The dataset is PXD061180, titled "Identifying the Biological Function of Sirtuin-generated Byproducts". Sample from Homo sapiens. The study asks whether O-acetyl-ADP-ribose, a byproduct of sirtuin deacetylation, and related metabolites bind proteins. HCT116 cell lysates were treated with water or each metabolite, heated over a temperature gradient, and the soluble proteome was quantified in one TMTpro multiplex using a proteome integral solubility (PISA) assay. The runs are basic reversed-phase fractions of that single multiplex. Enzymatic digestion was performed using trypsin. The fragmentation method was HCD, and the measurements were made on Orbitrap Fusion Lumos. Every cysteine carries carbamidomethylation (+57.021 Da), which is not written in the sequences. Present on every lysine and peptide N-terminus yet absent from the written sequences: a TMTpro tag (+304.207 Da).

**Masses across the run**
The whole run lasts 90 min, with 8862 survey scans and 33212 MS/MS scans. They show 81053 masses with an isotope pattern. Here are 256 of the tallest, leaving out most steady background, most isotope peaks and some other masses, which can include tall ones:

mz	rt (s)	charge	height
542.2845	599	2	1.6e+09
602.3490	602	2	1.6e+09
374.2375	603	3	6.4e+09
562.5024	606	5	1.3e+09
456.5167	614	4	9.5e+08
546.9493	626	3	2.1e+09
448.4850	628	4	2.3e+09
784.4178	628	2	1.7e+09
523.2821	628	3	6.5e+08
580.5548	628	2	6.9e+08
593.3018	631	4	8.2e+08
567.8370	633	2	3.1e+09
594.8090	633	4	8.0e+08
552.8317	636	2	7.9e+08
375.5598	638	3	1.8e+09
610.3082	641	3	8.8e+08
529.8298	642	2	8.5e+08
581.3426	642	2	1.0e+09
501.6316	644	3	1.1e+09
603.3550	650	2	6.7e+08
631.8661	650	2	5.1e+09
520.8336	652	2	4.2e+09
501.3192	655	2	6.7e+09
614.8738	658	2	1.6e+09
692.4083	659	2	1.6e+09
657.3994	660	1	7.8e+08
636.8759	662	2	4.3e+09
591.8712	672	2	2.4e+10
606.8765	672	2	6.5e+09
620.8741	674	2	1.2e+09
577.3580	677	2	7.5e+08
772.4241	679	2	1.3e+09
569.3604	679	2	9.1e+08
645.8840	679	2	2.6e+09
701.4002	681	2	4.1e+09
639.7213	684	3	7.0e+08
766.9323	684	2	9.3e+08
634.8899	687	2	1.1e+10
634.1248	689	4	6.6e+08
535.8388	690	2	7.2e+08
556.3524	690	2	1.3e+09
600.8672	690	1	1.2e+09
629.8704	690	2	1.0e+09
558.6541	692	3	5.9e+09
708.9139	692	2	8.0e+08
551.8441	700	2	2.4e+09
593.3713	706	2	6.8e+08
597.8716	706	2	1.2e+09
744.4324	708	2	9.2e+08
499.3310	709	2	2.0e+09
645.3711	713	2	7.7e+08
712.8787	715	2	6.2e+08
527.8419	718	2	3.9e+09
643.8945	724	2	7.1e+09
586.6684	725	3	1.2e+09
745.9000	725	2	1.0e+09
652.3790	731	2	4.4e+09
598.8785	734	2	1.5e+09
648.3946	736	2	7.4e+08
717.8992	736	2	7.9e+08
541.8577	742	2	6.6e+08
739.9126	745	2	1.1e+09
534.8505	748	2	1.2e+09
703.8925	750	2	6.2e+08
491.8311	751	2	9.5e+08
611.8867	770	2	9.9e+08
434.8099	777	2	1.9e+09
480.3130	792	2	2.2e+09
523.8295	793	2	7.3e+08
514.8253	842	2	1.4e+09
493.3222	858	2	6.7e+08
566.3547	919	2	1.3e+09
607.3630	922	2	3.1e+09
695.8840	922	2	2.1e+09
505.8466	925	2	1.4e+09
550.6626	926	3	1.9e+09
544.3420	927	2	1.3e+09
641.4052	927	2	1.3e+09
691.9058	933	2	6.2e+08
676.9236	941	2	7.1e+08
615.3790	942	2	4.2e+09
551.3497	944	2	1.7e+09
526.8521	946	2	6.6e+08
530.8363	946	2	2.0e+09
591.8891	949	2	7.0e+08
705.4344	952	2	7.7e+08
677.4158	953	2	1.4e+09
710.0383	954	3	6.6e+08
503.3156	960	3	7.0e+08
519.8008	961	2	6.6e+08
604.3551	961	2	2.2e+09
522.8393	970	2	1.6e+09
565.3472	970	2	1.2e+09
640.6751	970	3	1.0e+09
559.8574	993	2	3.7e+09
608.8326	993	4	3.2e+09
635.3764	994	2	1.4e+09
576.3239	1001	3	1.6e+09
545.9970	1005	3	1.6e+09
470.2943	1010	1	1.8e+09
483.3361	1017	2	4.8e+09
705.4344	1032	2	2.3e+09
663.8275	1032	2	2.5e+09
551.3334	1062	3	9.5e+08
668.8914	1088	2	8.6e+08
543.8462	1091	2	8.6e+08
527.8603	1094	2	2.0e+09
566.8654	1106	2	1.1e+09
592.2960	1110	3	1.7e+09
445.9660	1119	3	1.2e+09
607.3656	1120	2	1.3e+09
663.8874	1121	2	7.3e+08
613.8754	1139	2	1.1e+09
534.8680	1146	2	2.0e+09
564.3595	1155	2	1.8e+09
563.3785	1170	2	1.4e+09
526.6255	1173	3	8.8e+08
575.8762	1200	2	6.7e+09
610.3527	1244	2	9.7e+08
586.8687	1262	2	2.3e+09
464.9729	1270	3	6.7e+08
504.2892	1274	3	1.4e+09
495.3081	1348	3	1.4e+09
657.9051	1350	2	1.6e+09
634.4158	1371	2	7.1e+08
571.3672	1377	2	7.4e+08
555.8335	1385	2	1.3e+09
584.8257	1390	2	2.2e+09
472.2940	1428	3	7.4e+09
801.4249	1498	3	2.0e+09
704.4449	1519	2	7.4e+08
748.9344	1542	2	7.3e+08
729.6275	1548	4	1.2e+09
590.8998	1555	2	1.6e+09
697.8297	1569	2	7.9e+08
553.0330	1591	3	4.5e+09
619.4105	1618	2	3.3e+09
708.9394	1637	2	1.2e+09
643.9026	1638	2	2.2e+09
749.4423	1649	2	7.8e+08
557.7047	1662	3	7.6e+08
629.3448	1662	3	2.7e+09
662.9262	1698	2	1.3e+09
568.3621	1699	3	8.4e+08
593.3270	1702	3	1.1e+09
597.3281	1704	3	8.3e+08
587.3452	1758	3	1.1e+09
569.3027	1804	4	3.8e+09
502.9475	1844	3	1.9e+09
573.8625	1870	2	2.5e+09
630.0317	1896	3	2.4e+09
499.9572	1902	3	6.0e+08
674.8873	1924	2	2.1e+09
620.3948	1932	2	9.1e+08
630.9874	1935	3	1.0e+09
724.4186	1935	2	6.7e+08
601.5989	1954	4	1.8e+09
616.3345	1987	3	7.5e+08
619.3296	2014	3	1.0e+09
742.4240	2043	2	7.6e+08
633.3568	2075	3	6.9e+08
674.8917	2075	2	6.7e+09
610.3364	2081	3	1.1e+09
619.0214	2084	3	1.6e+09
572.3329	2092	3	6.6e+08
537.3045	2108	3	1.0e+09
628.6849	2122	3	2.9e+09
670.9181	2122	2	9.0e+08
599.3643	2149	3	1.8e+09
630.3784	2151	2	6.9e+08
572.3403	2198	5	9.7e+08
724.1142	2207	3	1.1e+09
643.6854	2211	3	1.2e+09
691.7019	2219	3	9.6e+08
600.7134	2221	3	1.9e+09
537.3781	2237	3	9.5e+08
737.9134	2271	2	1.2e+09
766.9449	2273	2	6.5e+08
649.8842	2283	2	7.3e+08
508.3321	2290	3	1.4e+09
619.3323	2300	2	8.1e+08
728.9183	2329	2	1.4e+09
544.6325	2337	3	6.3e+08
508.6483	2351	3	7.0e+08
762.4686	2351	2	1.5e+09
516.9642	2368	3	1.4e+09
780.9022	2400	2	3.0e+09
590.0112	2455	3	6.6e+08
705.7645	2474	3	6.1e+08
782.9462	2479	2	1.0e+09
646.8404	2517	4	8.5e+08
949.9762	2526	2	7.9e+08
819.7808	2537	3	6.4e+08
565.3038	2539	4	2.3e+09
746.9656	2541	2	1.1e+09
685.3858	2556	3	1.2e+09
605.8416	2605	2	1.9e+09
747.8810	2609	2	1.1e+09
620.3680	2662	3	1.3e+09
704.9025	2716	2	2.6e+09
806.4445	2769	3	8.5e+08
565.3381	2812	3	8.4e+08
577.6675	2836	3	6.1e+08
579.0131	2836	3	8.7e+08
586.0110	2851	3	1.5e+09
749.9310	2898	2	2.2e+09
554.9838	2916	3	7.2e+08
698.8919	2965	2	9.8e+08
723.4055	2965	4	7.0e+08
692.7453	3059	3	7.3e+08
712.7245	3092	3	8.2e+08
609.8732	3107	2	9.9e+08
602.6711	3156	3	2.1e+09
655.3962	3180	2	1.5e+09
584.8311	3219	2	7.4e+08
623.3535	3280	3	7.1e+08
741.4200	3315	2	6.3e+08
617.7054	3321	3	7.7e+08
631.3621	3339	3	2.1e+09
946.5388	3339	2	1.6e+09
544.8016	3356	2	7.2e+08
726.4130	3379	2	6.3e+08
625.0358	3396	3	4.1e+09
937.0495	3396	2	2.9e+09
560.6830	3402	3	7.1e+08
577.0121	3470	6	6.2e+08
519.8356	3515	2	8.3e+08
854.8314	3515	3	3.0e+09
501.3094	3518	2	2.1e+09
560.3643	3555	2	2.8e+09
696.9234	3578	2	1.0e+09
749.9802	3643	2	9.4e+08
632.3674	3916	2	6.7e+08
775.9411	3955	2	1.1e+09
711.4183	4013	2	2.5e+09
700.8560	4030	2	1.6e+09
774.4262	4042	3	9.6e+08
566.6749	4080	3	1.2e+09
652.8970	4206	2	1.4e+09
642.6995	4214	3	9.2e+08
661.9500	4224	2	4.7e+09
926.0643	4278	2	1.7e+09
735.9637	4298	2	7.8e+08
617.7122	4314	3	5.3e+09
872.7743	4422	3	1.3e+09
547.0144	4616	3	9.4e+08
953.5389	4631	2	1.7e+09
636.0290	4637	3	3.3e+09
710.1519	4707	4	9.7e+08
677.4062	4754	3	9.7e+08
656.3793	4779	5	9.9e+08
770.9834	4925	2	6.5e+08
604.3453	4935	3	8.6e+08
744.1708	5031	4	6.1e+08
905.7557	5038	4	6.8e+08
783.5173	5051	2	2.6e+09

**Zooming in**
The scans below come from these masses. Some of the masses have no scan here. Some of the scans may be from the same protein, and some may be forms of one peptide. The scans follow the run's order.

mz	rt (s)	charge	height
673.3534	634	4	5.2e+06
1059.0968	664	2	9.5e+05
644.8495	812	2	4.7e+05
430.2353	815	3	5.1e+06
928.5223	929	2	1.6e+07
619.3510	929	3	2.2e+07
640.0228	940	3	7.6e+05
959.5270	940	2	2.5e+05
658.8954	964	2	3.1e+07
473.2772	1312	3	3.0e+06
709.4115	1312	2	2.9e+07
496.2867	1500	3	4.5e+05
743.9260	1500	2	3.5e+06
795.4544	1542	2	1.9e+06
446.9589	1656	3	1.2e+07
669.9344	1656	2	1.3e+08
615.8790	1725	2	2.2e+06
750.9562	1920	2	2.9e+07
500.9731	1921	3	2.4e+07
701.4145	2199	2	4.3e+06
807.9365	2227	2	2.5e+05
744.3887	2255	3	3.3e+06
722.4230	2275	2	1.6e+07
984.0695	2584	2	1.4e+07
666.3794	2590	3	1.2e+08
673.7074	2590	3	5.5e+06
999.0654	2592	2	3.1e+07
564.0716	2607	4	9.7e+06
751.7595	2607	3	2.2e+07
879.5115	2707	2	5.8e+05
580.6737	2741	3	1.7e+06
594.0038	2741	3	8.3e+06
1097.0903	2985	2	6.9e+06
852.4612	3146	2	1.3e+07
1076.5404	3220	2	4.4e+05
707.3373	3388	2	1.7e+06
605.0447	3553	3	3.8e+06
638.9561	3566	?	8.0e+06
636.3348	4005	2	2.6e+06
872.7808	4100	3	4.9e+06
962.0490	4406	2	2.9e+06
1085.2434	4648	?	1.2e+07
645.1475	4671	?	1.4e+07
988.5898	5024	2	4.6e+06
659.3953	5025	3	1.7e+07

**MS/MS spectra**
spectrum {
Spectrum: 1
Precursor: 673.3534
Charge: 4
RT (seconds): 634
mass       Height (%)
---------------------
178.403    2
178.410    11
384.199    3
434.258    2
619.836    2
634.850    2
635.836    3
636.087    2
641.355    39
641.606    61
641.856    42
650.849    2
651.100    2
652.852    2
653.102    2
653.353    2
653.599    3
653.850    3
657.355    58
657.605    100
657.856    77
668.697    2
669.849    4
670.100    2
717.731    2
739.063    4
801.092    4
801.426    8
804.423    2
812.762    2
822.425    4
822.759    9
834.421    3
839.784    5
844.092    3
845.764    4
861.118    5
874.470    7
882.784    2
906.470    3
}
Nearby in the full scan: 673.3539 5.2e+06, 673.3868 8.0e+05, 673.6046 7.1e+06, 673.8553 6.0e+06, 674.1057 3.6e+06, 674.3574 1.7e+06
Fragment ions: no ion series assigned
Interpretation: no confident match

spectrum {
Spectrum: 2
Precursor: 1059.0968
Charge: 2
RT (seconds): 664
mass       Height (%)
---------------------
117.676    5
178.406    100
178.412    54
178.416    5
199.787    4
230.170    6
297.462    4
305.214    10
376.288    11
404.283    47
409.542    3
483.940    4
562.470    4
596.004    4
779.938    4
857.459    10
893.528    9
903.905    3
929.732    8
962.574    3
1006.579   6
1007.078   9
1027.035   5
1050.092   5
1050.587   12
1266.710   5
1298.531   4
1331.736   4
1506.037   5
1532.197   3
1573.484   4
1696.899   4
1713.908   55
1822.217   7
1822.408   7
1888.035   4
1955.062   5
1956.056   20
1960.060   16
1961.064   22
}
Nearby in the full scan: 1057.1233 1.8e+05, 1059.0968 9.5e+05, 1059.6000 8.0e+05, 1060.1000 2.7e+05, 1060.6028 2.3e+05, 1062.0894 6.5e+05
Fragment ions: no ion series assigned
Interpretation: no confident match

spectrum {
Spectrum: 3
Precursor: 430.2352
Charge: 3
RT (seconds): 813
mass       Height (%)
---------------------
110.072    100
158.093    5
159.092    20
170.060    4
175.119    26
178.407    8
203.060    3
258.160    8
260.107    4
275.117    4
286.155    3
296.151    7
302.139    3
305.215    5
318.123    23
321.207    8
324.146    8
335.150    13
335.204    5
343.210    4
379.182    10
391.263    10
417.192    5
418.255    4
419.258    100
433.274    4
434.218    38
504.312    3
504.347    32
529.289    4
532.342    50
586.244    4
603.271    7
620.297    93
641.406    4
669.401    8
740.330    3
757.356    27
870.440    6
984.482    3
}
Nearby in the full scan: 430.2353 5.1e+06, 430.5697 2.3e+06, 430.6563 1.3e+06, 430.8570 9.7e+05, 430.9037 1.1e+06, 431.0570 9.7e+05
Fragment ions: 175.119 y1 +R | 335.150 y2 +C | 434.218 y3 +V | 620.297 y4 +W | 757.356 y5 +H | 379.182 y5++ | 870.440 y6 +I | 419.258 b1 +N | 532.342 b2 +I | 669.401 b3 +H | 335.204 b3++ | 158.093 y1-NH3 | 318.123 y2-NH3 | 417.192 y3-NH3 | 603.271 y4-NH3 | 302.139 y4-NH3++ | 740.330 y5-NH3 | 391.263 a1 | 504.347 a2 | 641.406 a3 | 258.160 internal-WV-CO | 260.107 internal-VC | 286.155 internal-WV | 296.151 internal-HW-CO | 324.146 internal-HW | 110.072 Imm-H | 159.092 Imm-W | 305.215 intact tag
Interpretation: NIHWVCR [secure]
Source protein: Lysine-specific demethylase 3B (KDM3B, Q7LBC6)

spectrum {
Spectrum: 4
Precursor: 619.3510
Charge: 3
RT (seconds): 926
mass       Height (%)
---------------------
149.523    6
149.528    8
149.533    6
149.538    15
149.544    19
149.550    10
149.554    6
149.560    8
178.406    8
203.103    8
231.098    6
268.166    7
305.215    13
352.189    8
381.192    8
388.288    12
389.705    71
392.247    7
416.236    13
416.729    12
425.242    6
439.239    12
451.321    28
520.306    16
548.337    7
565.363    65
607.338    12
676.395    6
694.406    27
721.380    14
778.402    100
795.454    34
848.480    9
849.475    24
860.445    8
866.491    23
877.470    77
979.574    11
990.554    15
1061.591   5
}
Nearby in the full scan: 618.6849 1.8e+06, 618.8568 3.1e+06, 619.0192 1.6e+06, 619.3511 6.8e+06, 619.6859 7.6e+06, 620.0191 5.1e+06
Fragment ions: 451.321 y1 +K | 565.363 y2 +N | 694.406 y3 +E | 795.454 y4 +T | 866.491 y5 +A | 979.574 y6 +L | 392.247 b1 +S | 520.306 b2 +Q | 607.338 b3 +S | 721.380 b4 +N | 778.402 b5 +G | 877.470 b6 +V | 990.554 b7 +L | 1061.591 b8 +A | 548.337 y2-NH3 | 676.395 y3-H2O | 848.480 y5-H2O | 860.445 b6-NH3 | 849.475 a6 | 203.103 internal-TE-CO | 231.098 internal-TE | 305.215 intact tag
Interpretation: SQSNGVLATENK [secure]
Source protein: Lysine-specific demethylase 3B (KDM3B, Q7LBC6)

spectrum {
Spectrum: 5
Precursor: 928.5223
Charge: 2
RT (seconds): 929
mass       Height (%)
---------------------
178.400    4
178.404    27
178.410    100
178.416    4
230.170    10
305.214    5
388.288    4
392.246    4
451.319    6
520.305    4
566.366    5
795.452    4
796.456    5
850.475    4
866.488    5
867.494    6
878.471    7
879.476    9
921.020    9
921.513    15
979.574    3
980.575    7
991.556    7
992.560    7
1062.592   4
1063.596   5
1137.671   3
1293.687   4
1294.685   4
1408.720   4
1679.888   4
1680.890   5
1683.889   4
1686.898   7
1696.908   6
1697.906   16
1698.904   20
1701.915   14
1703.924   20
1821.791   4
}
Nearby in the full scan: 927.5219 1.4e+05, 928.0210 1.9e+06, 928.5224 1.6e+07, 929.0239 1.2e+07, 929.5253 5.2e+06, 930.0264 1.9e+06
The same neutral mass as scan 4, at another charge and at about the same time. Shared peaks include that scan's b1, b2, y1, y4, y5 and y6.
Fragment ions: 451.319 y1 +K | 795.452 y4 +TEN | 866.488 y5 +A | 979.574 y6 +L | 392.246 b1 +S | 520.305 b2 +Q | 305.214 intact tag | 867.494 y5 isotope
Interpretation: SQSNGVLATENK [probable]
Source protein: Lysine-specific demethylase 3B (KDM3B, Q7LBC6)

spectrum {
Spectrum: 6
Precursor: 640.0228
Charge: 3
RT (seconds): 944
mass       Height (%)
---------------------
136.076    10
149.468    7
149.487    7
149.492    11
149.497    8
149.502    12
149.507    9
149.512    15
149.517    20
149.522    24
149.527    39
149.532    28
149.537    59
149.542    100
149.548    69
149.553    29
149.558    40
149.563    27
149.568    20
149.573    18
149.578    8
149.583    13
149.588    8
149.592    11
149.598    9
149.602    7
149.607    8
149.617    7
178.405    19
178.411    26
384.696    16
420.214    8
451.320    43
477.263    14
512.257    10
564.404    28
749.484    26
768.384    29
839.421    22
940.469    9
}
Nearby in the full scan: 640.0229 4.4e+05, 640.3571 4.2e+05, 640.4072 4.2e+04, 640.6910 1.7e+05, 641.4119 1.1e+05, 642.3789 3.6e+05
Fragment ions: 451.320 y1 +K | 564.404 y2 +L | 749.484 y4 +GQ | 477.263 b2 +DG | 768.384 b4 +YQ | 839.421 b5 +A | 940.469 b6 +T | 136.076 Imm-Y
Interpretation: DGYQATTQGQLK [secure]
Source protein: Dedicator of cytokinesis protein 1 (DOCK1, Q14185)

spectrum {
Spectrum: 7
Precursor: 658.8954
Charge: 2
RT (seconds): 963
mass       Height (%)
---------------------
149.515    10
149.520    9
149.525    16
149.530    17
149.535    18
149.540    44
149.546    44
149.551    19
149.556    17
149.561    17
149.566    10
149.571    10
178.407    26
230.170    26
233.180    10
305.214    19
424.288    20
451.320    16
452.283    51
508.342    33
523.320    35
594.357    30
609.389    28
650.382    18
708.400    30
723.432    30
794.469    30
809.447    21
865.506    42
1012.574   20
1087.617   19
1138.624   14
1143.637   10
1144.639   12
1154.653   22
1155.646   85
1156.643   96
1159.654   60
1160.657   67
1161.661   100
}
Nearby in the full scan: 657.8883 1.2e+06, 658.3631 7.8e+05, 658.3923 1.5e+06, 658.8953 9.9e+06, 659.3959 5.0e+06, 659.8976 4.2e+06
Fragment ions: 451.320 y1 +K | 508.342 y2 +G | 609.389 y3 +T | 723.432 y4 +N | 794.469 y5 +A | 865.506 y6 +A | 452.283 b1 +F | 523.320 b2 +A | 594.357 b3 +A | 708.400 b4 +N | 809.447 b5 +T | 424.288 a1 | 650.382 prec-NH3++ | 305.214 intact tag
Interpretation: FAANTGK [secure]
Source protein: Nuclear receptor-binding factor 2 (NRBF2, Q96F24)

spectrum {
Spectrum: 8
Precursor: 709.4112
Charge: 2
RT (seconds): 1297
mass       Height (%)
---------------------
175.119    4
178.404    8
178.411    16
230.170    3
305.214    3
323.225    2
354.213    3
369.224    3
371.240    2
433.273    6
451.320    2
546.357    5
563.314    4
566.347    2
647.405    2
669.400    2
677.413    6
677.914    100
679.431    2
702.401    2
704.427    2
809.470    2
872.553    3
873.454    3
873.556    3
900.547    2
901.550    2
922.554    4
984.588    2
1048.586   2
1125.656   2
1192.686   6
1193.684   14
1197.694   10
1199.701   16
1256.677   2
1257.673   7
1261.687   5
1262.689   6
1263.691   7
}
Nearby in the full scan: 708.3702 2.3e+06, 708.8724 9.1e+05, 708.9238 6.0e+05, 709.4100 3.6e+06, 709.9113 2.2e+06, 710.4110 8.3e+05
Fragment ions: 175.119 y1 +R | 371.240 y3 +PV | 433.273 b1 +Q | 546.357 b2 +L | 647.405 b3 +T | 704.427 b4 +G | 900.547 b6 +PV | 354.213 y3-NH3 | 872.553 a6 | 677.413 prec-CH4SO++ | 305.214 intact tag
Interpretation: QLTGPVM[+15.9949]PVR [probable]
Source protein: Large ribosomal subunit protein eL13 (RPL13, P26373)

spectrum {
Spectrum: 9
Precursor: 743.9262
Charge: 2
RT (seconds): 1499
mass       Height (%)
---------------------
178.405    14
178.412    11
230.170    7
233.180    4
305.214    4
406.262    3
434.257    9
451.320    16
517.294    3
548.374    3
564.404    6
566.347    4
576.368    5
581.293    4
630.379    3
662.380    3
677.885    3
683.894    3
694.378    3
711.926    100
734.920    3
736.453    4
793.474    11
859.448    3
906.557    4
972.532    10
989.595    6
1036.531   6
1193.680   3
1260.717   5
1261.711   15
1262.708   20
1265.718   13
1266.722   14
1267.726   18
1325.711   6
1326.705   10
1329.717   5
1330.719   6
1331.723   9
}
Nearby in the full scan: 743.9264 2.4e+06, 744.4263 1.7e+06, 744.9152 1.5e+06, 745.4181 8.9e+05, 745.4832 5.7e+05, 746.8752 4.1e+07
Fragment ions: 451.320 y1 +K | 566.347 y2 +D | 736.453 y4 +GL | 793.474 y5 +G | 906.557 y6 +I | 434.257 b1 +E | 581.293 b2 +M[+15.9949] | 694.378 b3 +I | 1036.531 b7 | 989.595 y7-CH4SO | 517.294 b2-CH4SO | 630.379 b3-CH4SO | 972.532 b7-CH4SO | 406.262 a1 | 711.926 prec-CH4SO++ | 734.920 prec-H2O++ | 305.214 intact tag
Interpretation: EM[+15.9949]IGGLDK [secure]
Source protein: 26S proteasome regulatory subunit 8 (PSMC5, P62195)

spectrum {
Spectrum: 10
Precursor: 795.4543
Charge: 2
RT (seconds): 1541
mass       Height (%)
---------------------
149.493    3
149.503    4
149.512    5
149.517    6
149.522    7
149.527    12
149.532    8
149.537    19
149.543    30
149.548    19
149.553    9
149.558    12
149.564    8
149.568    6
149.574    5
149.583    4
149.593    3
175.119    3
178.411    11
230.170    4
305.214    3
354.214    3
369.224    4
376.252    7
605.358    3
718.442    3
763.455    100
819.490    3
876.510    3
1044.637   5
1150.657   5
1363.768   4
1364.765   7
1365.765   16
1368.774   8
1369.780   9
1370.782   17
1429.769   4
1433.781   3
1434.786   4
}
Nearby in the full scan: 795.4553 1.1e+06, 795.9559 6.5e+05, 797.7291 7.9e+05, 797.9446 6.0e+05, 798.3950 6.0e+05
Relative to scan 8, this peptide measures about 172.09 Da heavier. The peaks in common include that scan's y1. Moved by the same mass: scan 8's b1 to 605.358 (b3 here), b2 to 718.442 (b4 here), b3 to 819.490 (b5 here), b4 to 876.510 (b6 here).
Fragment ions: 175.119 y1 +R | 376.252 b1 +A | 605.358 b3 +TQ | 718.442 b4 +L | 819.490 b5 +T | 876.510 b6 +G | 354.214 y3-NH3 | 1150.657 y11-CH4SO | 763.455 prec-CH4SO++ | 305.214 intact tag
Interpretation: ATQLTGPVM[+15.9949]PVR [probable]
Source protein: Large ribosomal subunit protein eL13 (RPL13, P26373)

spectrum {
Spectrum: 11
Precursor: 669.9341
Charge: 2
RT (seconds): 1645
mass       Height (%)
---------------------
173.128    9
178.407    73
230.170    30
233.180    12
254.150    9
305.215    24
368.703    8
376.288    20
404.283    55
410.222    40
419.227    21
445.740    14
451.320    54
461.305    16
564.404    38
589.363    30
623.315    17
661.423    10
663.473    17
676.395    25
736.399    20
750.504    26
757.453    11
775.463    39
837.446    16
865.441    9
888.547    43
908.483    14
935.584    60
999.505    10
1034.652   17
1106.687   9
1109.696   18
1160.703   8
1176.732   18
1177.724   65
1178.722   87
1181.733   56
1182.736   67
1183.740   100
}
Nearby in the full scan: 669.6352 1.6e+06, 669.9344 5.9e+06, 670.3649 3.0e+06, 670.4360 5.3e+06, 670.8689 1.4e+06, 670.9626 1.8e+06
Fragment ions: 451.320 y1 +K | 564.404 y2 +L | 663.473 y3 +V | 750.504 y4 +S | 935.584 y6 +GQ | 404.283 b1 +V | 461.305 b2 +G | 589.363 b3 +Q | 676.395 b4 +S | 775.463 b5 +V | 888.547 b6 +L | 757.453 b5-H2O | 376.288 a1 | 661.423 prec-NH3++ | 305.215 intact tag
Interpretation: VGQSVLK [secure]
Source protein: Lysine-specific demethylase 3B (KDM3B, Q7LBC6)

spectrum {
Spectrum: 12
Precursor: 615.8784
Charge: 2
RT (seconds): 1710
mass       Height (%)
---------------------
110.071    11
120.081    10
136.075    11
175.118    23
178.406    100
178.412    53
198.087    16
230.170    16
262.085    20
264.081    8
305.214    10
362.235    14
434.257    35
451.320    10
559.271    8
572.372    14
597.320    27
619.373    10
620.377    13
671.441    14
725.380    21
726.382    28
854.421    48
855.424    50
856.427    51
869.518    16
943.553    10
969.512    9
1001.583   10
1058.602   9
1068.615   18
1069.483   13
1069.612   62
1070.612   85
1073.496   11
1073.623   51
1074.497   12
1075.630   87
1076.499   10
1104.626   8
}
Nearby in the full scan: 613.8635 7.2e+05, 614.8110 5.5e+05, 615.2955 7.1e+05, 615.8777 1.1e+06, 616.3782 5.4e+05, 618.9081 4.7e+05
Fragment ions: 175.118 y1 +R | 869.518 y8 | 362.235 b1 +G | 572.372 b3 +PL | 671.441 b4 +V | 943.553 b7 +NAS | 305.214 intact tag
Interpretation: GPLVNASLR [probable]
Source protein: Protein arginine N-methyltransferase 5 (PRMT5, O14744)

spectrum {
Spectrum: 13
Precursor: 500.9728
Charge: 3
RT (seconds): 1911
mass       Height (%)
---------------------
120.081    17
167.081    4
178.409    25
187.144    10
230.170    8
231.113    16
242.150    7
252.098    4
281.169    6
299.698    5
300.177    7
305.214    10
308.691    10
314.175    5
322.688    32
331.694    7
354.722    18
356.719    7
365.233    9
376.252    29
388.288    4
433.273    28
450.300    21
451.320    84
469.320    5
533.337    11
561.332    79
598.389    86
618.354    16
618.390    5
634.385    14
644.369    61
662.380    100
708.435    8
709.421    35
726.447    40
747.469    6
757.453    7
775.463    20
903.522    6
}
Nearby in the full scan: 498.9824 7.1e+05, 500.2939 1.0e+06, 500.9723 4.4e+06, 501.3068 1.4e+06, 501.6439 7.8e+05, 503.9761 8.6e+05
Fragment ions: 451.320 y1 +K | 598.389 y2 +F | 299.698 y2++ | 726.447 y3 +Q | 376.252 b1 +A | 433.273 b2 +G | 561.332 b3 +Q | 662.380 b4 +T | 775.463 b5 +L | 903.522 b6 +Q | 708.435 y3-H2O | 709.421 y3-NH3 | 644.369 b4-H2O | 757.453 b5-H2O | 533.337 a3 | 634.385 a4 | 747.469 a5 | 242.150 internal-LQ | 120.081 Imm-F | 305.214 intact tag
Interpretation: AGQTLQFK [secure]
Source protein: NHL repeat-containing protein 2 (NHLRC2, Q8NBF2)

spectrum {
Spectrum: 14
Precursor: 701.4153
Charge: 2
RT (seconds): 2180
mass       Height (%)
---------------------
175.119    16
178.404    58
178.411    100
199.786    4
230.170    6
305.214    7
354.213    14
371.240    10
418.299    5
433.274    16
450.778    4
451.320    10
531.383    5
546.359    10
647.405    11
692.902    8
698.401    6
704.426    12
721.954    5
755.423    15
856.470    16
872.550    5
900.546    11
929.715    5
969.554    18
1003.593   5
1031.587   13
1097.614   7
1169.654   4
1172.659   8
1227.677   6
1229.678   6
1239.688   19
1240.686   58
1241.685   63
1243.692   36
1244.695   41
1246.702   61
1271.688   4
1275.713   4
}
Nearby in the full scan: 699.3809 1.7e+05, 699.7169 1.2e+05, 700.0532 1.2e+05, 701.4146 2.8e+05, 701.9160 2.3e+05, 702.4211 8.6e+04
Compared with scan 8, this peptide measures about 15.99 Da lighter. Shared peaks include that scan's b1, b2, b3, b4, b6, y1 and y3.
Fragment ions: 175.119 y1 +R | 371.240 y3 +PV | 698.401 y6 +PVM | 755.423 y7 +G | 856.470 y8 +T | 969.554 y9 +L | 433.274 b1 +Q | 546.359 b2 +L | 647.405 b3 +T | 704.426 b4 +G | 900.546 b6 +PV | 1031.587 b7 +M | 354.213 y3-NH3 | 872.550 a6 | 1003.593 a7 | 692.902 prec-NH3++ | 305.214 intact tag
Interpretation: QLTGPVMPVR [secure]
Source protein: Large ribosomal subunit protein eL13 (RPL13, P26373)

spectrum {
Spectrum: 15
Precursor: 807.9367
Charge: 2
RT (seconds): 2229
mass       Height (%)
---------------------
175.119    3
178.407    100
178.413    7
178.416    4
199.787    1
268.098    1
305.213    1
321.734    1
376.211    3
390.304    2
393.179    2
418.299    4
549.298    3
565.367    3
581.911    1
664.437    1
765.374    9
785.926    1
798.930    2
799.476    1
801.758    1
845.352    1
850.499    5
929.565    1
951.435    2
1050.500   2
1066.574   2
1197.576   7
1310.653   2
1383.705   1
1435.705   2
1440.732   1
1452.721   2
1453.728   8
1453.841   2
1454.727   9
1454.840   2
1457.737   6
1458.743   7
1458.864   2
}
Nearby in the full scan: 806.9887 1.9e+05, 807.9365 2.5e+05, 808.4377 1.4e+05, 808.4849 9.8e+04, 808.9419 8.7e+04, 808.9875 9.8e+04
Fragment ions: 175.119 y1 +R | 549.298 y5 | 765.374 y7 +SE | 951.435 y9 +AD | 1050.500 y10 +V | 1197.576 y11 +F | 418.299 b1 +L | 565.367 b2 +F | 664.437 b3 +V | 850.499 b5 +AD | 1066.574 b7 +SE | 390.304 a1 | 798.930 prec-H2O++ | 305.213 intact tag
Interpretation: LFVADSESSTVR [secure]
Source protein: NHL repeat-containing protein 2 (NHLRC2, Q8NBF2)

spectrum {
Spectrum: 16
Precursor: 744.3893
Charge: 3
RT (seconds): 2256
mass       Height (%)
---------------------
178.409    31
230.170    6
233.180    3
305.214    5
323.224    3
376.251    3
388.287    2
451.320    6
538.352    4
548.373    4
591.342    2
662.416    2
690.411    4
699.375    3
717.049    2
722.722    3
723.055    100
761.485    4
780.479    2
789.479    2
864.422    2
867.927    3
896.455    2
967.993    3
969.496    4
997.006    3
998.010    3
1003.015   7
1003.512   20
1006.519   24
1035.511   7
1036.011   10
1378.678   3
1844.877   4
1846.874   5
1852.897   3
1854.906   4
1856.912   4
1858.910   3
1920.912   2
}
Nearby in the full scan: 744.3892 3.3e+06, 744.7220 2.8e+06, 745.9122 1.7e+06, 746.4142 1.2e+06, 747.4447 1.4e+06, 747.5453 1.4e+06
Fragment ions: 451.320 y1 +K | 538.352 y2 +S | 780.479 y4 +IE | 376.251 b1 +A | 591.342 b3 +TN | 690.411 b4 +V | 789.479 b5 +V | 1378.678 y9-CH4SO | 662.416 a4 | 761.485 a5 | 723.055 prec-CH4SO+++ | 305.214 intact tag
Interpretation: ATNVVM[+15.9949]NYSEIESK plus a sodium ion in place of a proton (+21.982 Da), site not determined [uncertain]
Source protein: Clathrin interactor 1 (CLINT1, Q14677), if the peptide is right

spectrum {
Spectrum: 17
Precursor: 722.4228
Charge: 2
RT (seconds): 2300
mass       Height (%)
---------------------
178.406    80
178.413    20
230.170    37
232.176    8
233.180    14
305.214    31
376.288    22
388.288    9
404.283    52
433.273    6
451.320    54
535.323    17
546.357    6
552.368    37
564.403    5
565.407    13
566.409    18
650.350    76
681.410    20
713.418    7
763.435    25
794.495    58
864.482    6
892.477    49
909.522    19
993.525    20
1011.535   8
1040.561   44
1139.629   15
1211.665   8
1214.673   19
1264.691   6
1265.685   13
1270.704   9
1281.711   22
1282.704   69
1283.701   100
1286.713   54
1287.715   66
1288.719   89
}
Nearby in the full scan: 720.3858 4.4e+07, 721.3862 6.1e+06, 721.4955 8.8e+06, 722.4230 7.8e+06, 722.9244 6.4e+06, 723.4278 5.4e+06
Fragment ions: 451.320 y1 +K | 552.368 y2 +T | 681.410 y3 +E | 794.495 y4 +L | 909.522 y5 +D | 1040.561 y6 +M | 404.283 b1 +V | 535.323 b2 +M | 650.350 b3 +D | 763.435 b4 +L | 892.477 b5 +E | 993.525 b6 +T | 376.288 a1 | 864.482 a5 | 713.418 prec-H2O++ | 305.214 intact tag
Interpretation: VMDLETK [secure]
Source protein: NHL repeat-containing protein 2 (NHLRC2, Q8NBF2)

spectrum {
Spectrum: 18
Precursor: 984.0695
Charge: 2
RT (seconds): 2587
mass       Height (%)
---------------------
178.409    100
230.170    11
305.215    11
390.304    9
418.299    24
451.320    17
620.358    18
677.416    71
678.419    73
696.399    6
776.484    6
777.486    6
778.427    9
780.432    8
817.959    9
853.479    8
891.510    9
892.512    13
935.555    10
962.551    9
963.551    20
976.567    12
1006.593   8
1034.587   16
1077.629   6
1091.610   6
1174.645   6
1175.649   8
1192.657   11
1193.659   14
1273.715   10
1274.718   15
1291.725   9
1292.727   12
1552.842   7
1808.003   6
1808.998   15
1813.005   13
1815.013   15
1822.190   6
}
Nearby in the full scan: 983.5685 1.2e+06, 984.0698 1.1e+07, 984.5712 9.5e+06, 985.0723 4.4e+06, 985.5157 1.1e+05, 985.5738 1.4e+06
Fragment ions: 451.320 y1 +K | 677.416 y3 +PE | 776.484 y4 +V | 418.299 b1 +I | 620.358 b3 +SD | 778.427 b5 +TG | 891.510 b6 +L | 962.551 b7 +A | 390.304 a1 | 305.215 intact tag
Interpretation: ISDTGLAAGTVPEK [secure]
Source protein: Lysine-specific demethylase 3B (KDM3B, Q7LBC6)

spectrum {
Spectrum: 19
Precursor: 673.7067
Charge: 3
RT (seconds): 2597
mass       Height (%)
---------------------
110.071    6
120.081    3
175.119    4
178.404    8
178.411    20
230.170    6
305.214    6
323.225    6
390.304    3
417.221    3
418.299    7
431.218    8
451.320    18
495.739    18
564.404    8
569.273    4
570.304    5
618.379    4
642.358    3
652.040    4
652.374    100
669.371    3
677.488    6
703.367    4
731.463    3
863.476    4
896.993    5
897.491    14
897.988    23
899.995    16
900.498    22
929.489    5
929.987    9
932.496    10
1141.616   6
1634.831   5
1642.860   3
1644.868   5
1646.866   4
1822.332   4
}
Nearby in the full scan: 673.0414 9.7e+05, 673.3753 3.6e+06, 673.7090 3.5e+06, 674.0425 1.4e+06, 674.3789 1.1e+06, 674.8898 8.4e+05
Fragment ions: 451.320 y1 +K | 1141.616 y9 | 418.299 b1 +I | 618.379 b3 +AE | 731.463 b4 +L | 390.304 a1 | 652.374 prec-CH4SO+++ | 305.214 intact tag
Interpretation: IAELM[+15.9949]PGASGAEVK plus a sodium ion in place of a proton (+21.982 Da), site not determined [uncertain]
Source protein: 26S proteasome regulatory subunit 8 (PSMC5, P62195), if the peptide is right

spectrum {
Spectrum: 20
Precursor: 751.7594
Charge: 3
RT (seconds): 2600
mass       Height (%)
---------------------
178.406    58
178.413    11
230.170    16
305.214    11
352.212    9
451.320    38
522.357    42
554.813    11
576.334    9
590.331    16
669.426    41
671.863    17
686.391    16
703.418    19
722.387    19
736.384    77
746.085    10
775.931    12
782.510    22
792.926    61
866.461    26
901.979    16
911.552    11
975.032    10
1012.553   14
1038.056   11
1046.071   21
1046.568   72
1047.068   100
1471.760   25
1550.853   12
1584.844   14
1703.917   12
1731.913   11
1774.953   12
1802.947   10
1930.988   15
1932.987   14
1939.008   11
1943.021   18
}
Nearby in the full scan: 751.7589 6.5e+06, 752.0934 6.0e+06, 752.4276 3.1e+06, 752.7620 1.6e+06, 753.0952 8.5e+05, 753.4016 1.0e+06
Fragment ions: 451.320 y1 +K | 522.357 y2 +A | 669.426 y3 +F | 782.510 y4 +L | 911.552 y5 +E | 1550.853 y11 | 775.931 y11++ | 703.418 b3 +QNR | 352.212 b3++ | 554.813 b7++ | 590.331 b8++ +A | 671.863 b9++ +Y | 1471.760 b10 +E | 736.384 b10++ | 1584.844 b11 +L | 792.926 b11++ | 1731.913 b12 +F | 866.461 b12++ | 1802.947 b13 +A | 901.979 b13++ | 686.391 b3-NH3 | 1703.917 a12 | 1774.953 a13 | 746.085 prec-NH3+++ | 305.214 intact tag
Interpretation: QNRPPPNAYELFAK [secure]
Source protein: Protein arginine N-methyltransferase 5 (PRMT5, O14744)

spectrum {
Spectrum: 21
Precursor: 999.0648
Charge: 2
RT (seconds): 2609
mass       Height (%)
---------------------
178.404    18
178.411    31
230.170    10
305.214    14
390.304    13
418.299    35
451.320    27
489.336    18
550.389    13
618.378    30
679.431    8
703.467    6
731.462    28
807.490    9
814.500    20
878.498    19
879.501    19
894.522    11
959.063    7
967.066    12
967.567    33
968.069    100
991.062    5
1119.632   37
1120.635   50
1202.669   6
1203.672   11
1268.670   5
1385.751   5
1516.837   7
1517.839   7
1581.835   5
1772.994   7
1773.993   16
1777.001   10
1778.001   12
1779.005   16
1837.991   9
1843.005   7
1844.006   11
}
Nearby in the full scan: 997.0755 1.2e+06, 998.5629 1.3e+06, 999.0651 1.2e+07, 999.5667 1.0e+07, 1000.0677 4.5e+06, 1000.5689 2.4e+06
Fragment ions: 451.320 y1 +K | 550.389 y2 +V | 679.431 y3 +E | 807.490 y5 +GA | 894.522 y6 +S | 1119.632 y9 +PGA | 418.299 b1 +I | 489.336 b2 +A | 618.378 b3 +E | 731.462 b4 +L | 878.498 b5 +M[+15.9949] | 1202.669 y10-CH4SO | 814.500 b5-CH4SO | 390.304 a1 | 703.467 a4 | 967.066 prec-CH4SO++ | 305.214 intact tag | 879.501 b5 isotope | 1120.635 y9 isotope
Interpretation: IAELM[+15.9949]PGASGAEVK [secure]
Source protein: 26S proteasome regulatory subunit 8 (PSMC5, P62195)

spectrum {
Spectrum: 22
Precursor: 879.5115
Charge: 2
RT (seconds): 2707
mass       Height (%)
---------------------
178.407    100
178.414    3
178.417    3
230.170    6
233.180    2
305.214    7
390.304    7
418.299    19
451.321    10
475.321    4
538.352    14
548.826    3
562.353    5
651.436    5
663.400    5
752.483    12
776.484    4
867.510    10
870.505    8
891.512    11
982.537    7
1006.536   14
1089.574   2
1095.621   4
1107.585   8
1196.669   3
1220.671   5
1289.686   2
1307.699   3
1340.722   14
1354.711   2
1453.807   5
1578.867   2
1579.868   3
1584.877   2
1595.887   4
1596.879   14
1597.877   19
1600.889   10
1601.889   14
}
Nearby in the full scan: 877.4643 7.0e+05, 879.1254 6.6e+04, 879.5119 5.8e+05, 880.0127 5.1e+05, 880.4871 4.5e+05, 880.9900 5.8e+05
Fragment ions: 451.321 y1 +K | 538.352 y2 +S | 651.436 y3 +I | 752.483 y4 +T | 867.510 y5 +D | 982.537 y6 +D | 1095.621 y7 +I | 1196.669 y8 +T | 1340.722 y10 +GS | 418.299 b1 +I | 475.321 b2 +G | 562.353 b3 +S | 663.400 b4 +T | 776.484 b5 +I | 891.512 b6 +D | 1006.536 b7 +D | 1107.585 b8 +T | 1220.671 b9 +I | 1307.699 b10 +S | 1089.574 b8-H2O | 1289.686 b10-H2O | 390.304 a1 | 870.505 prec-H2O++ | 305.214 intact tag
Interpretation: IGSTIDDTISK [secure]
Source protein: Clathrin interactor 1 (CLINT1, Q14677)

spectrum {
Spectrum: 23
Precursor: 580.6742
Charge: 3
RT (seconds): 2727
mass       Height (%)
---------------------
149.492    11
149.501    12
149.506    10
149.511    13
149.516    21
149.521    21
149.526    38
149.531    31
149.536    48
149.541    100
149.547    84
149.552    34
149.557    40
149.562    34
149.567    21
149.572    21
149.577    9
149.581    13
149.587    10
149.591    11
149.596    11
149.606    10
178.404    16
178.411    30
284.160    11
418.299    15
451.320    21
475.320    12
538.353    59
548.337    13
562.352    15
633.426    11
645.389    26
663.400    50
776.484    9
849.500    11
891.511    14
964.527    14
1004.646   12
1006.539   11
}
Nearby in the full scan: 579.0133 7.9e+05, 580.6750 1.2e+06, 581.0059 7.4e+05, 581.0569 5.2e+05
Against scan 22, this peptide measures about 18.01 Da lighter. Shared peaks include scan 22's b2, b3, b4, b5, b6, b7, y1 and y2. Shifted by that mass: that scan's y5 to 849.500, y6 to 964.527.
Fragment ions: 451.320 y1 +K | 538.353 y2 +S | 849.500 y5 +DT[-18.0106]I | 964.527 y6 +D | 418.299 b1 +I | 475.320 b2 +G | 562.352 b3 +S | 663.400 b4 +T | 776.484 b5 +I | 891.511 b6 +D | 1006.539 b7 +D | 633.426 y3-H2O | 645.389 b4-H2O | 284.160 internal-T[-18.0106]IS
Interpretation: IGSTIDDT[-18.0106]ISK [favoured]
Source protein: Clathrin interactor 1 (CLINT1, Q14677), if the peptide is right

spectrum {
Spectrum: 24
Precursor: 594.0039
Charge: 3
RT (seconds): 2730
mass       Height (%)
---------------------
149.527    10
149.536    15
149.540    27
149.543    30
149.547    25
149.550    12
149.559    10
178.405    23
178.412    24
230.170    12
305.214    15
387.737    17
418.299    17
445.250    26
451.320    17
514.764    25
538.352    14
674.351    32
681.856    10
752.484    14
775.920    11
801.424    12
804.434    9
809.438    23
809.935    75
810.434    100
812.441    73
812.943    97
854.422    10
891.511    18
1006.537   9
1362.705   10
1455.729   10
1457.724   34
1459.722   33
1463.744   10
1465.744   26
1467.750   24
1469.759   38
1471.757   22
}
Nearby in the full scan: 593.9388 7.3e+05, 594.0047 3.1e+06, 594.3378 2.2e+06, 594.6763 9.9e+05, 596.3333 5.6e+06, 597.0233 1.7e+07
Fragment ions: no ion series assigned
Interpretation: no peptide assigned

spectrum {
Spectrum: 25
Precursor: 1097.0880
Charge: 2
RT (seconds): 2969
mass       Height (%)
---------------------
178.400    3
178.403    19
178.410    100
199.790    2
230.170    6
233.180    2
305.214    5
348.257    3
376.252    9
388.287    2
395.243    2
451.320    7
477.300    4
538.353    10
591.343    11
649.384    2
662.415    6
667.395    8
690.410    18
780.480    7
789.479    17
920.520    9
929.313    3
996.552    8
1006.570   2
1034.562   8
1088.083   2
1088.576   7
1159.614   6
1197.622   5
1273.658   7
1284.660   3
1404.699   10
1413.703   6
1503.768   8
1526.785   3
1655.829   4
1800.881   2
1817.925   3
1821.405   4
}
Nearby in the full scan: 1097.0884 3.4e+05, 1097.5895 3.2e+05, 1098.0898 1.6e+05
Fragment ions: 451.320 y1 +K | 538.353 y2 +S | 667.395 y3 +E | 780.480 y4 +I | 996.552 y6 +SE | 1159.614 y7 +Y | 1273.658 y8 +N | 1404.699 y9 +M | 1503.768 y10 +V | 1817.925 y13 +TNV | 376.252 b1 +A | 477.300 b2 +T | 591.343 b3 +N | 690.410 b4 +V | 789.479 b5 +V | 920.520 b6 +M | 1034.562 b7 +N | 1197.622 b8 +Y | 1284.660 b9 +S | 1413.703 b10 +E | 1526.785 b11 +I | 1655.829 b12 +E | 649.384 y3-H2O | 348.257 a1 | 662.415 a4 | 1006.570 a7 | 1088.083 prec-H2O++ | 1088.576 prec-NH3++ | 305.214 intact tag
Interpretation: ATNVVMNYSEIESK [secure]
Source protein: Clathrin interactor 1 (CLINT1, Q14677)

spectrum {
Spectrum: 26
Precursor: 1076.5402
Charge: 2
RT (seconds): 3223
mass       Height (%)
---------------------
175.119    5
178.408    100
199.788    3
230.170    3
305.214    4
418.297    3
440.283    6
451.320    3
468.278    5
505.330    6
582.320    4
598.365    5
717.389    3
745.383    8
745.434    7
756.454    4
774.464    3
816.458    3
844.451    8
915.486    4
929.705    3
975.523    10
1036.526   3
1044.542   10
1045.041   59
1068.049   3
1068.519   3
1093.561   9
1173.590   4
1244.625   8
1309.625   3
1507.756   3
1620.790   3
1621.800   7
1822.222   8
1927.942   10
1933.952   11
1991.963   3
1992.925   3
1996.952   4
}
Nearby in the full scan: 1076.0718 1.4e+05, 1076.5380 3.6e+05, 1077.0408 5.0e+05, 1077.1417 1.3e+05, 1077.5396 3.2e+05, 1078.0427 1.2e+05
Fragment ions: 175.119 y1 +R | 598.365 y6 | 745.434 y7 +F | 975.523 y9 +TE | 468.278 b1 +Y | 582.320 b2 +N | 745.383 b3 +Y | 844.451 b4 +V | 915.486 b5 +A | 1173.590 y11-CH4SO | 1244.625 y12-CH4SO | 1620.790 y15-CH4SO | 440.283 a1 | 717.389 a3 | 816.458 a4 | 1044.542 prec-CH4SO++ | 305.214 intact tag
Interpretation: YNYVAM[+15.9949]DTEFPGVVAR [secure]
Source protein: CCR4-NOT transcription complex subunit 7 (CNOT7, Q9UIV1)

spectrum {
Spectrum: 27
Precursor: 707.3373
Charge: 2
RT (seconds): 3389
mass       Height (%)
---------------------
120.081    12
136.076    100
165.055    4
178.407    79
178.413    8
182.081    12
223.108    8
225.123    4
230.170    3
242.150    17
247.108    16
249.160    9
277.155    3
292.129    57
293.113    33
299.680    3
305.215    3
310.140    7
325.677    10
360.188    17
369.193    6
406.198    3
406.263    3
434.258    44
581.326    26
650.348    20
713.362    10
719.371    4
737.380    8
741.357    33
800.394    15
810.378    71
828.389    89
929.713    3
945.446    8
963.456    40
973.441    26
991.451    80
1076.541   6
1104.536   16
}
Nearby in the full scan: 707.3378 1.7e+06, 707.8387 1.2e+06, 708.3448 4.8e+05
Fragment ions: 182.081 y1 +Y | 310.140 y2 +Q | 434.258 b1 +E | 581.326 b2 +F | 741.357 b3 +C | 828.389 b4 +S | 991.451 b5 +Y | 1104.536 b6 +L | 292.129 y2-H2O | 293.113 y2-NH3 | 406.198 y3-NH3 | 810.378 b4-H2O | 973.441 b5-H2O | 406.263 a1 | 713.362 a3 | 800.394 a4 | 963.456 a5 | 1076.541 a6 | 242.150 internal-LQ | 249.160 internal-YL-CO | 277.155 internal-YL | 120.081 Imm-F | 136.076 Imm-Y | 305.215 intact tag
Interpretation: EFCSYLQY [secure]
Source protein: Protein arginine N-methyltransferase 5 (PRMT5, O14744)

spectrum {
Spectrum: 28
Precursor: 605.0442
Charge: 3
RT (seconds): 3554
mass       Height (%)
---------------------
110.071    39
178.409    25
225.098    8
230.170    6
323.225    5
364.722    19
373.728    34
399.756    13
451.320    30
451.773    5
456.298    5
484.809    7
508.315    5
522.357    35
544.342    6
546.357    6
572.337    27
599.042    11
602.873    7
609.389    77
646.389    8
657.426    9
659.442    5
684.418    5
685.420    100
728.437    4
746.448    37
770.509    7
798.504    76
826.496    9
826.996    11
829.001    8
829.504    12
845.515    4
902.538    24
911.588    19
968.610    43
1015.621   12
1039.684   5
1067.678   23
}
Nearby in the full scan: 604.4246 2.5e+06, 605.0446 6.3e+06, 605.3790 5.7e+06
Fragment ions: 451.320 y1 +K | 522.357 y2 +A | 609.389 y3 +S | 746.448 y4 +H | 373.728 y4++ | 845.515 y5 +V | 902.538 y6 +G | 451.773 y6++ | 1015.621 y7 +I | 508.315 y7++ | 572.337 b3 +D[-18.0106]GL | 685.420 b4 +L | 798.504 b5 +I | 911.588 b6 +I | 968.610 b7 +G | 1067.678 b8 +V | 602.873 b9++ +H | 646.389 b10++ +S | 728.437 y4-H2O | 364.722 y4-H2O++ | 544.342 a3 | 657.426 a4 | 770.509 a5 | 1039.684 a8 | 599.042 prec-H2O+++ | 225.098 internal-HS | 110.071 Imm-H
Interpretation: D[-18.0106]GLLIIGVHSAK [probable]
Source protein: NHL repeat-containing protein 2 (NHLRC2, Q8NBF2)

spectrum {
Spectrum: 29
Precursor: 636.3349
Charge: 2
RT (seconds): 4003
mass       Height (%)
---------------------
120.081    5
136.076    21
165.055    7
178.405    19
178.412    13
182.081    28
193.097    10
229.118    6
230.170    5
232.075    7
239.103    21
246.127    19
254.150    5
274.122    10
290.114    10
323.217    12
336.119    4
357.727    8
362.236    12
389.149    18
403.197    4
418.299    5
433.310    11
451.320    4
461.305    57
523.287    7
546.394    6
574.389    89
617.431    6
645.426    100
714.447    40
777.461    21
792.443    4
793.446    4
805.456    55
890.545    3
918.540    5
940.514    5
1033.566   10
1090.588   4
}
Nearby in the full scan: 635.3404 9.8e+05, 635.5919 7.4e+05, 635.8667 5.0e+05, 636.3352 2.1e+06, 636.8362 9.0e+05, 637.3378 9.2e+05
Fragment ions: 182.081 y1 +Y | 239.103 y2 +G | 362.236 b1 +G | 461.305 b2 +V | 574.389 b3 +L | 645.426 b4 +A | 805.456 b5 +C | 918.540 b6 +L | 1033.566 b7 +D | 1090.588 b8 +G | 336.119 y3-H2O | 433.310 a2 | 546.394 a3 | 617.431 a4 | 777.461 a5 | 890.545 a6 | 229.118 internal-LD | 232.075 internal-AC | 246.127 internal-CL-CO | 274.122 internal-CL | 389.149 internal-CLD | 136.076 Imm-Y
Interpretation: GVLACLDGY [secure]
Source protein: U6 snRNA-associated Sm-like protein LSm6 (LSM6, P62312)

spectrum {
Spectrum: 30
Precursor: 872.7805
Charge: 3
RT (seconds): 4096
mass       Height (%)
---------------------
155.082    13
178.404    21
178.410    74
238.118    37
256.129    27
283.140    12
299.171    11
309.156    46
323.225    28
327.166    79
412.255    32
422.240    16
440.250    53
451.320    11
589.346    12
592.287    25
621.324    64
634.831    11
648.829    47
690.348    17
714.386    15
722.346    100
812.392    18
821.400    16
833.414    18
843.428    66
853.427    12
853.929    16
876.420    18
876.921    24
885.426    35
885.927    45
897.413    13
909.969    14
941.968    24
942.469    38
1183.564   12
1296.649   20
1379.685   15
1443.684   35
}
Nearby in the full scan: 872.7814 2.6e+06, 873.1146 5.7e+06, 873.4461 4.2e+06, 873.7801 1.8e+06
Fragment ions: 621.324 y6 | 714.386 b4 | 843.428 b5 +E | 1183.564 b8 +PEN | 592.287 b8++ | 1296.649 b9 +L | 648.829 b9++ | 1443.684 b10 +M[+15.9949] | 722.346 b10++ | 821.400 b12++ +PT | 885.426 b13++ +Q | 941.968 b14++ +I | 1379.685 b10-CH4SO | 812.392 b12-H2O++ | 876.420 b13-H2O++ | 155.082 internal-PG | 238.118 internal-PGT-H2O | 256.129 internal-PGT | 309.156 internal-PTQ-H2O | 327.166 internal-PTQ | 440.250 internal-PTQI | 876.921 b13-H2O++ isotope | 885.927 b13++ isotope | 942.469 b14++ isotope
Interpretation: GQSHEPENLM[+15.9949]PTQIIPGTALY [probable]
Source protein: Lysine-specific demethylase 3B (KDM3B, Q7LBC6)

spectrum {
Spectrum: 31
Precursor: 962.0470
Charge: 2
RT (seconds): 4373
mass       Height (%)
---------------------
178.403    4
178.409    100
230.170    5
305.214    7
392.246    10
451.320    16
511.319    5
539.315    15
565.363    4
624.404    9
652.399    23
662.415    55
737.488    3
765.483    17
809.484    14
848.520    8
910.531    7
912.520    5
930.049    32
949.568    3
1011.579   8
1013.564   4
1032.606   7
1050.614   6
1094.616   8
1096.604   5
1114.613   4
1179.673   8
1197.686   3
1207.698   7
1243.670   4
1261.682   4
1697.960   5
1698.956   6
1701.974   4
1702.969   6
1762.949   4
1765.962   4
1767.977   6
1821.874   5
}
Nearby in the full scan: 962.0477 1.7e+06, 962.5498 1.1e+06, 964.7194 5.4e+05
Fragment ions: 451.320 y1 +K | 565.363 y2 +N | 662.415 y3 +P | 809.484 y4 +F | 910.531 y5 +T | 1011.579 y6 +T | 392.246 b1 +S | 539.315 b2 +F | 652.399 b3 +I | 765.483 b4 +L | 912.520 b5 +M[+15.9949] | 1013.564 b6 +T | 1114.613 b7 +T | 1261.682 b8 +F | 1094.616 y7-CH4SO | 1207.698 y8-CH4SO | 848.520 b5-CH4SO | 949.568 b6-CH4SO | 1050.614 b7-CH4SO | 1096.604 b7-H2O | 1197.686 b8-CH4SO | 1243.670 b8-H2O | 511.319 a2 | 624.404 a3 | 737.488 a4 | 930.049 prec-CH4SO++ | 305.214 intact tag
Interpretation: SFILM[+15.9949]TTFPNK [secure]
Source protein: NSFL1 cofactor p47 (NSFL1C, Q9UNZ2)

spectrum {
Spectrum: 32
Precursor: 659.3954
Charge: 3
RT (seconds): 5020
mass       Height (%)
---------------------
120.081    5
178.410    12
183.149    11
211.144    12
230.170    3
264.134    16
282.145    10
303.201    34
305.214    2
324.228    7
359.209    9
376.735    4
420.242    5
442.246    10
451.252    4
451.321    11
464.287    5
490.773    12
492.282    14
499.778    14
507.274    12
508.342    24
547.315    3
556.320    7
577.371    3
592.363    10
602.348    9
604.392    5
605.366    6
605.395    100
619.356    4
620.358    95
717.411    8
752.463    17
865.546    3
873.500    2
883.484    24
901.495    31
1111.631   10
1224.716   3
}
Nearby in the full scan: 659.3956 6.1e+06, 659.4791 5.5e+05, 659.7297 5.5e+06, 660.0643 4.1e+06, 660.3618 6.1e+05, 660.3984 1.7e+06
Fragment ions: 451.321 y1 +K | 508.342 y2 +G | 605.395 y3 +P | 303.201 y3++ | 752.463 y4 +F | 376.735 y4++ | 865.546 y5 +L | 420.242 b1 +D | 507.274 b2 +S | 620.358 b3 +L | 717.411 b4 +P | 901.495 b6 +PS | 1111.631 b8 +PL | 1224.716 b9 +L | 602.348 b3-H2O | 883.484 b6-H2O | 592.363 a3 | 873.500 a6 | 183.149 internal-LP-CO | 211.144 internal-LP | 264.134 internal-PPS-H2O | 282.145 internal-PPS | 324.228 internal-PLL | 492.282 internal-PPSPL | 605.366 internal-PPSPLL | 120.081 Imm-F | 305.214 intact tag
Interpretation: DSLPPSPLLFPGK [secure]
Source protein: NHL repeat-containing protein 2 (NHLRC2, Q8NBF2)

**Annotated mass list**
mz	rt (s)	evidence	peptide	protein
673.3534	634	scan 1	unassigned	-
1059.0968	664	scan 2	unassigned	-
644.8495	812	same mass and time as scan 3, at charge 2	NIHWVCR	KDM3B
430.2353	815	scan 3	NIHWVCR	KDM3B
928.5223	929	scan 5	SQSNGVLATENK	KDM3B
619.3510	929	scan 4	SQSNGVLATENK	KDM3B
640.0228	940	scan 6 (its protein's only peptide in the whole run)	DGYQATTQGQLK	DOCK1 (rests on one peptide)
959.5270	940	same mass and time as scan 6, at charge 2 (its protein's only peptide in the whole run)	DGYQATTQGQLK	DOCK1 (rests on one peptide)
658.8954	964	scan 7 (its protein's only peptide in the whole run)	FAANTGK	NRBF2 (rests on one peptide)
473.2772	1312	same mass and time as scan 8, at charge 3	QLTGPVM[+15.9949]PVR	RPL13
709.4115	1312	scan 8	QLTGPVM[+15.9949]PVR	RPL13
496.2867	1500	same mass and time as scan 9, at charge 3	EM[+15.9949]IGGLDK	PSMC5
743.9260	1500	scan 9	EM[+15.9949]IGGLDK	PSMC5
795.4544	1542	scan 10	ATQLTGPVM[+15.9949]PVR	RPL13
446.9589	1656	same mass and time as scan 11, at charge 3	VGQSVLK	KDM3B
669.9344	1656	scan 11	VGQSVLK	KDM3B
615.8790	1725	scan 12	GPLVNASLR	PRMT5
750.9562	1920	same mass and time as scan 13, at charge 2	AGQTLQFK	NHLRC2
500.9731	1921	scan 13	AGQTLQFK	NHLRC2
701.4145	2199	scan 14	QLTGPVMPVR	RPL13
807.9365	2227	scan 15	LFVADSESSTVR	NHLRC2
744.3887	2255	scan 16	ATNVVM[+15.9949]NYSEIESK, carrying a sodium ion in place of a proton (+21.982 Da) at an undetermined site (only a guess)	CLINT1, if the peptide is right
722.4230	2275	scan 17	VMDLETK	NHLRC2
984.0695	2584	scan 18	ISDTGLAAGTVPEK	KDM3B
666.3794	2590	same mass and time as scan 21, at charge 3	IAELM[+15.9949]PGASGAEVK	PSMC5
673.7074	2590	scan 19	IAELM[+15.9949]PGASGAEVK with a sodium ion in place of a proton (+21.982 Da); the site is not settled (only a guess)	PSMC5, if the peptide is right
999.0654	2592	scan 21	IAELM[+15.9949]PGASGAEVK	PSMC5
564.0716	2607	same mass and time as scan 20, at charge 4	QNRPPPNAYELFAK	PRMT5
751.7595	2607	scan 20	QNRPPPNAYELFAK	PRMT5
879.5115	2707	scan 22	IGSTIDDTISK	CLINT1
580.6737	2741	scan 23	IGSTIDDT[-18.0106]ISK (uncertain)	CLINT1, if the peptide is right
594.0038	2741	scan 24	unassigned	-
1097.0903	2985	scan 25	ATNVVMNYSEIESK	CLINT1
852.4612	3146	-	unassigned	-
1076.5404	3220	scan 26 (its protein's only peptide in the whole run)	YNYVAM[+15.9949]DTEFPGVVAR	CNOT7 (rests on one peptide)
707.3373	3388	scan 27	EFCSYLQY	PRMT5
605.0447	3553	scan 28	D[-18.0106]GLLIIGVHSAK	NHLRC2
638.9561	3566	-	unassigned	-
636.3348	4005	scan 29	GVLACLDGY	LSM6
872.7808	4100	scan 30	GQSHEPENLM[+15.9949]PTQIIPGTALY	KDM3B
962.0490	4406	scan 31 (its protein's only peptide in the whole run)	SFILM[+15.9949]TTFPNK	NSFL1C (rests on one peptide)
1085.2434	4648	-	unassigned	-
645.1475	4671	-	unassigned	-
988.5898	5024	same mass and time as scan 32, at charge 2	DSLPPSPLLFPGK	NHLRC2
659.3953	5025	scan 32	DSLPPSPLLFPGK	NHLRC2

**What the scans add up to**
- Scans 3, 4, 5, 11, 18 and 30: 5 peptides of Lysine-specific demethylase 3B (KDM3B, Q7LBC6). These scans cover residues 436-449, 490-501, 877-883, 1040-1046 and 1085-1105 of its 1761 residues.
- Scans 8, 10 and 14: 2 peptides of Large ribosomal subunit protein eL13 (RPL13, P26373). These scans cover residues 147-158 of its 211 residues.
- Scans 9 and 21: 2 peptides of 26S proteasome regulatory subunit 8 (PSMC5, P62195). These scans cover residues 149-156 and 347-360 of its 406 residues. Scan 19 may belong here too.
- Scans 12, 20 and 27: 3 peptides of Protein arginine N-methyltransferase 5 (PRMT5, O14744). These scans cover residues 276-283, 289-302 and 369-377 of its 637 residues.
- Scans 13, 15, 17, 28 and 32: 5 peptides of NHL repeat-containing protein 2 (NHLRC2, Q8NBF2). These scans cover residues 111-122, 216-228, 426-437, 558-564 and 610-617 of its 726 residues.
- Scans 22 and 25: 2 peptides of Clathrin interactor 1 (CLINT1, Q14677). These scans cover residues 14-27 and 208-218 of its 625 residues. Scans 16 and 23 may belong here too.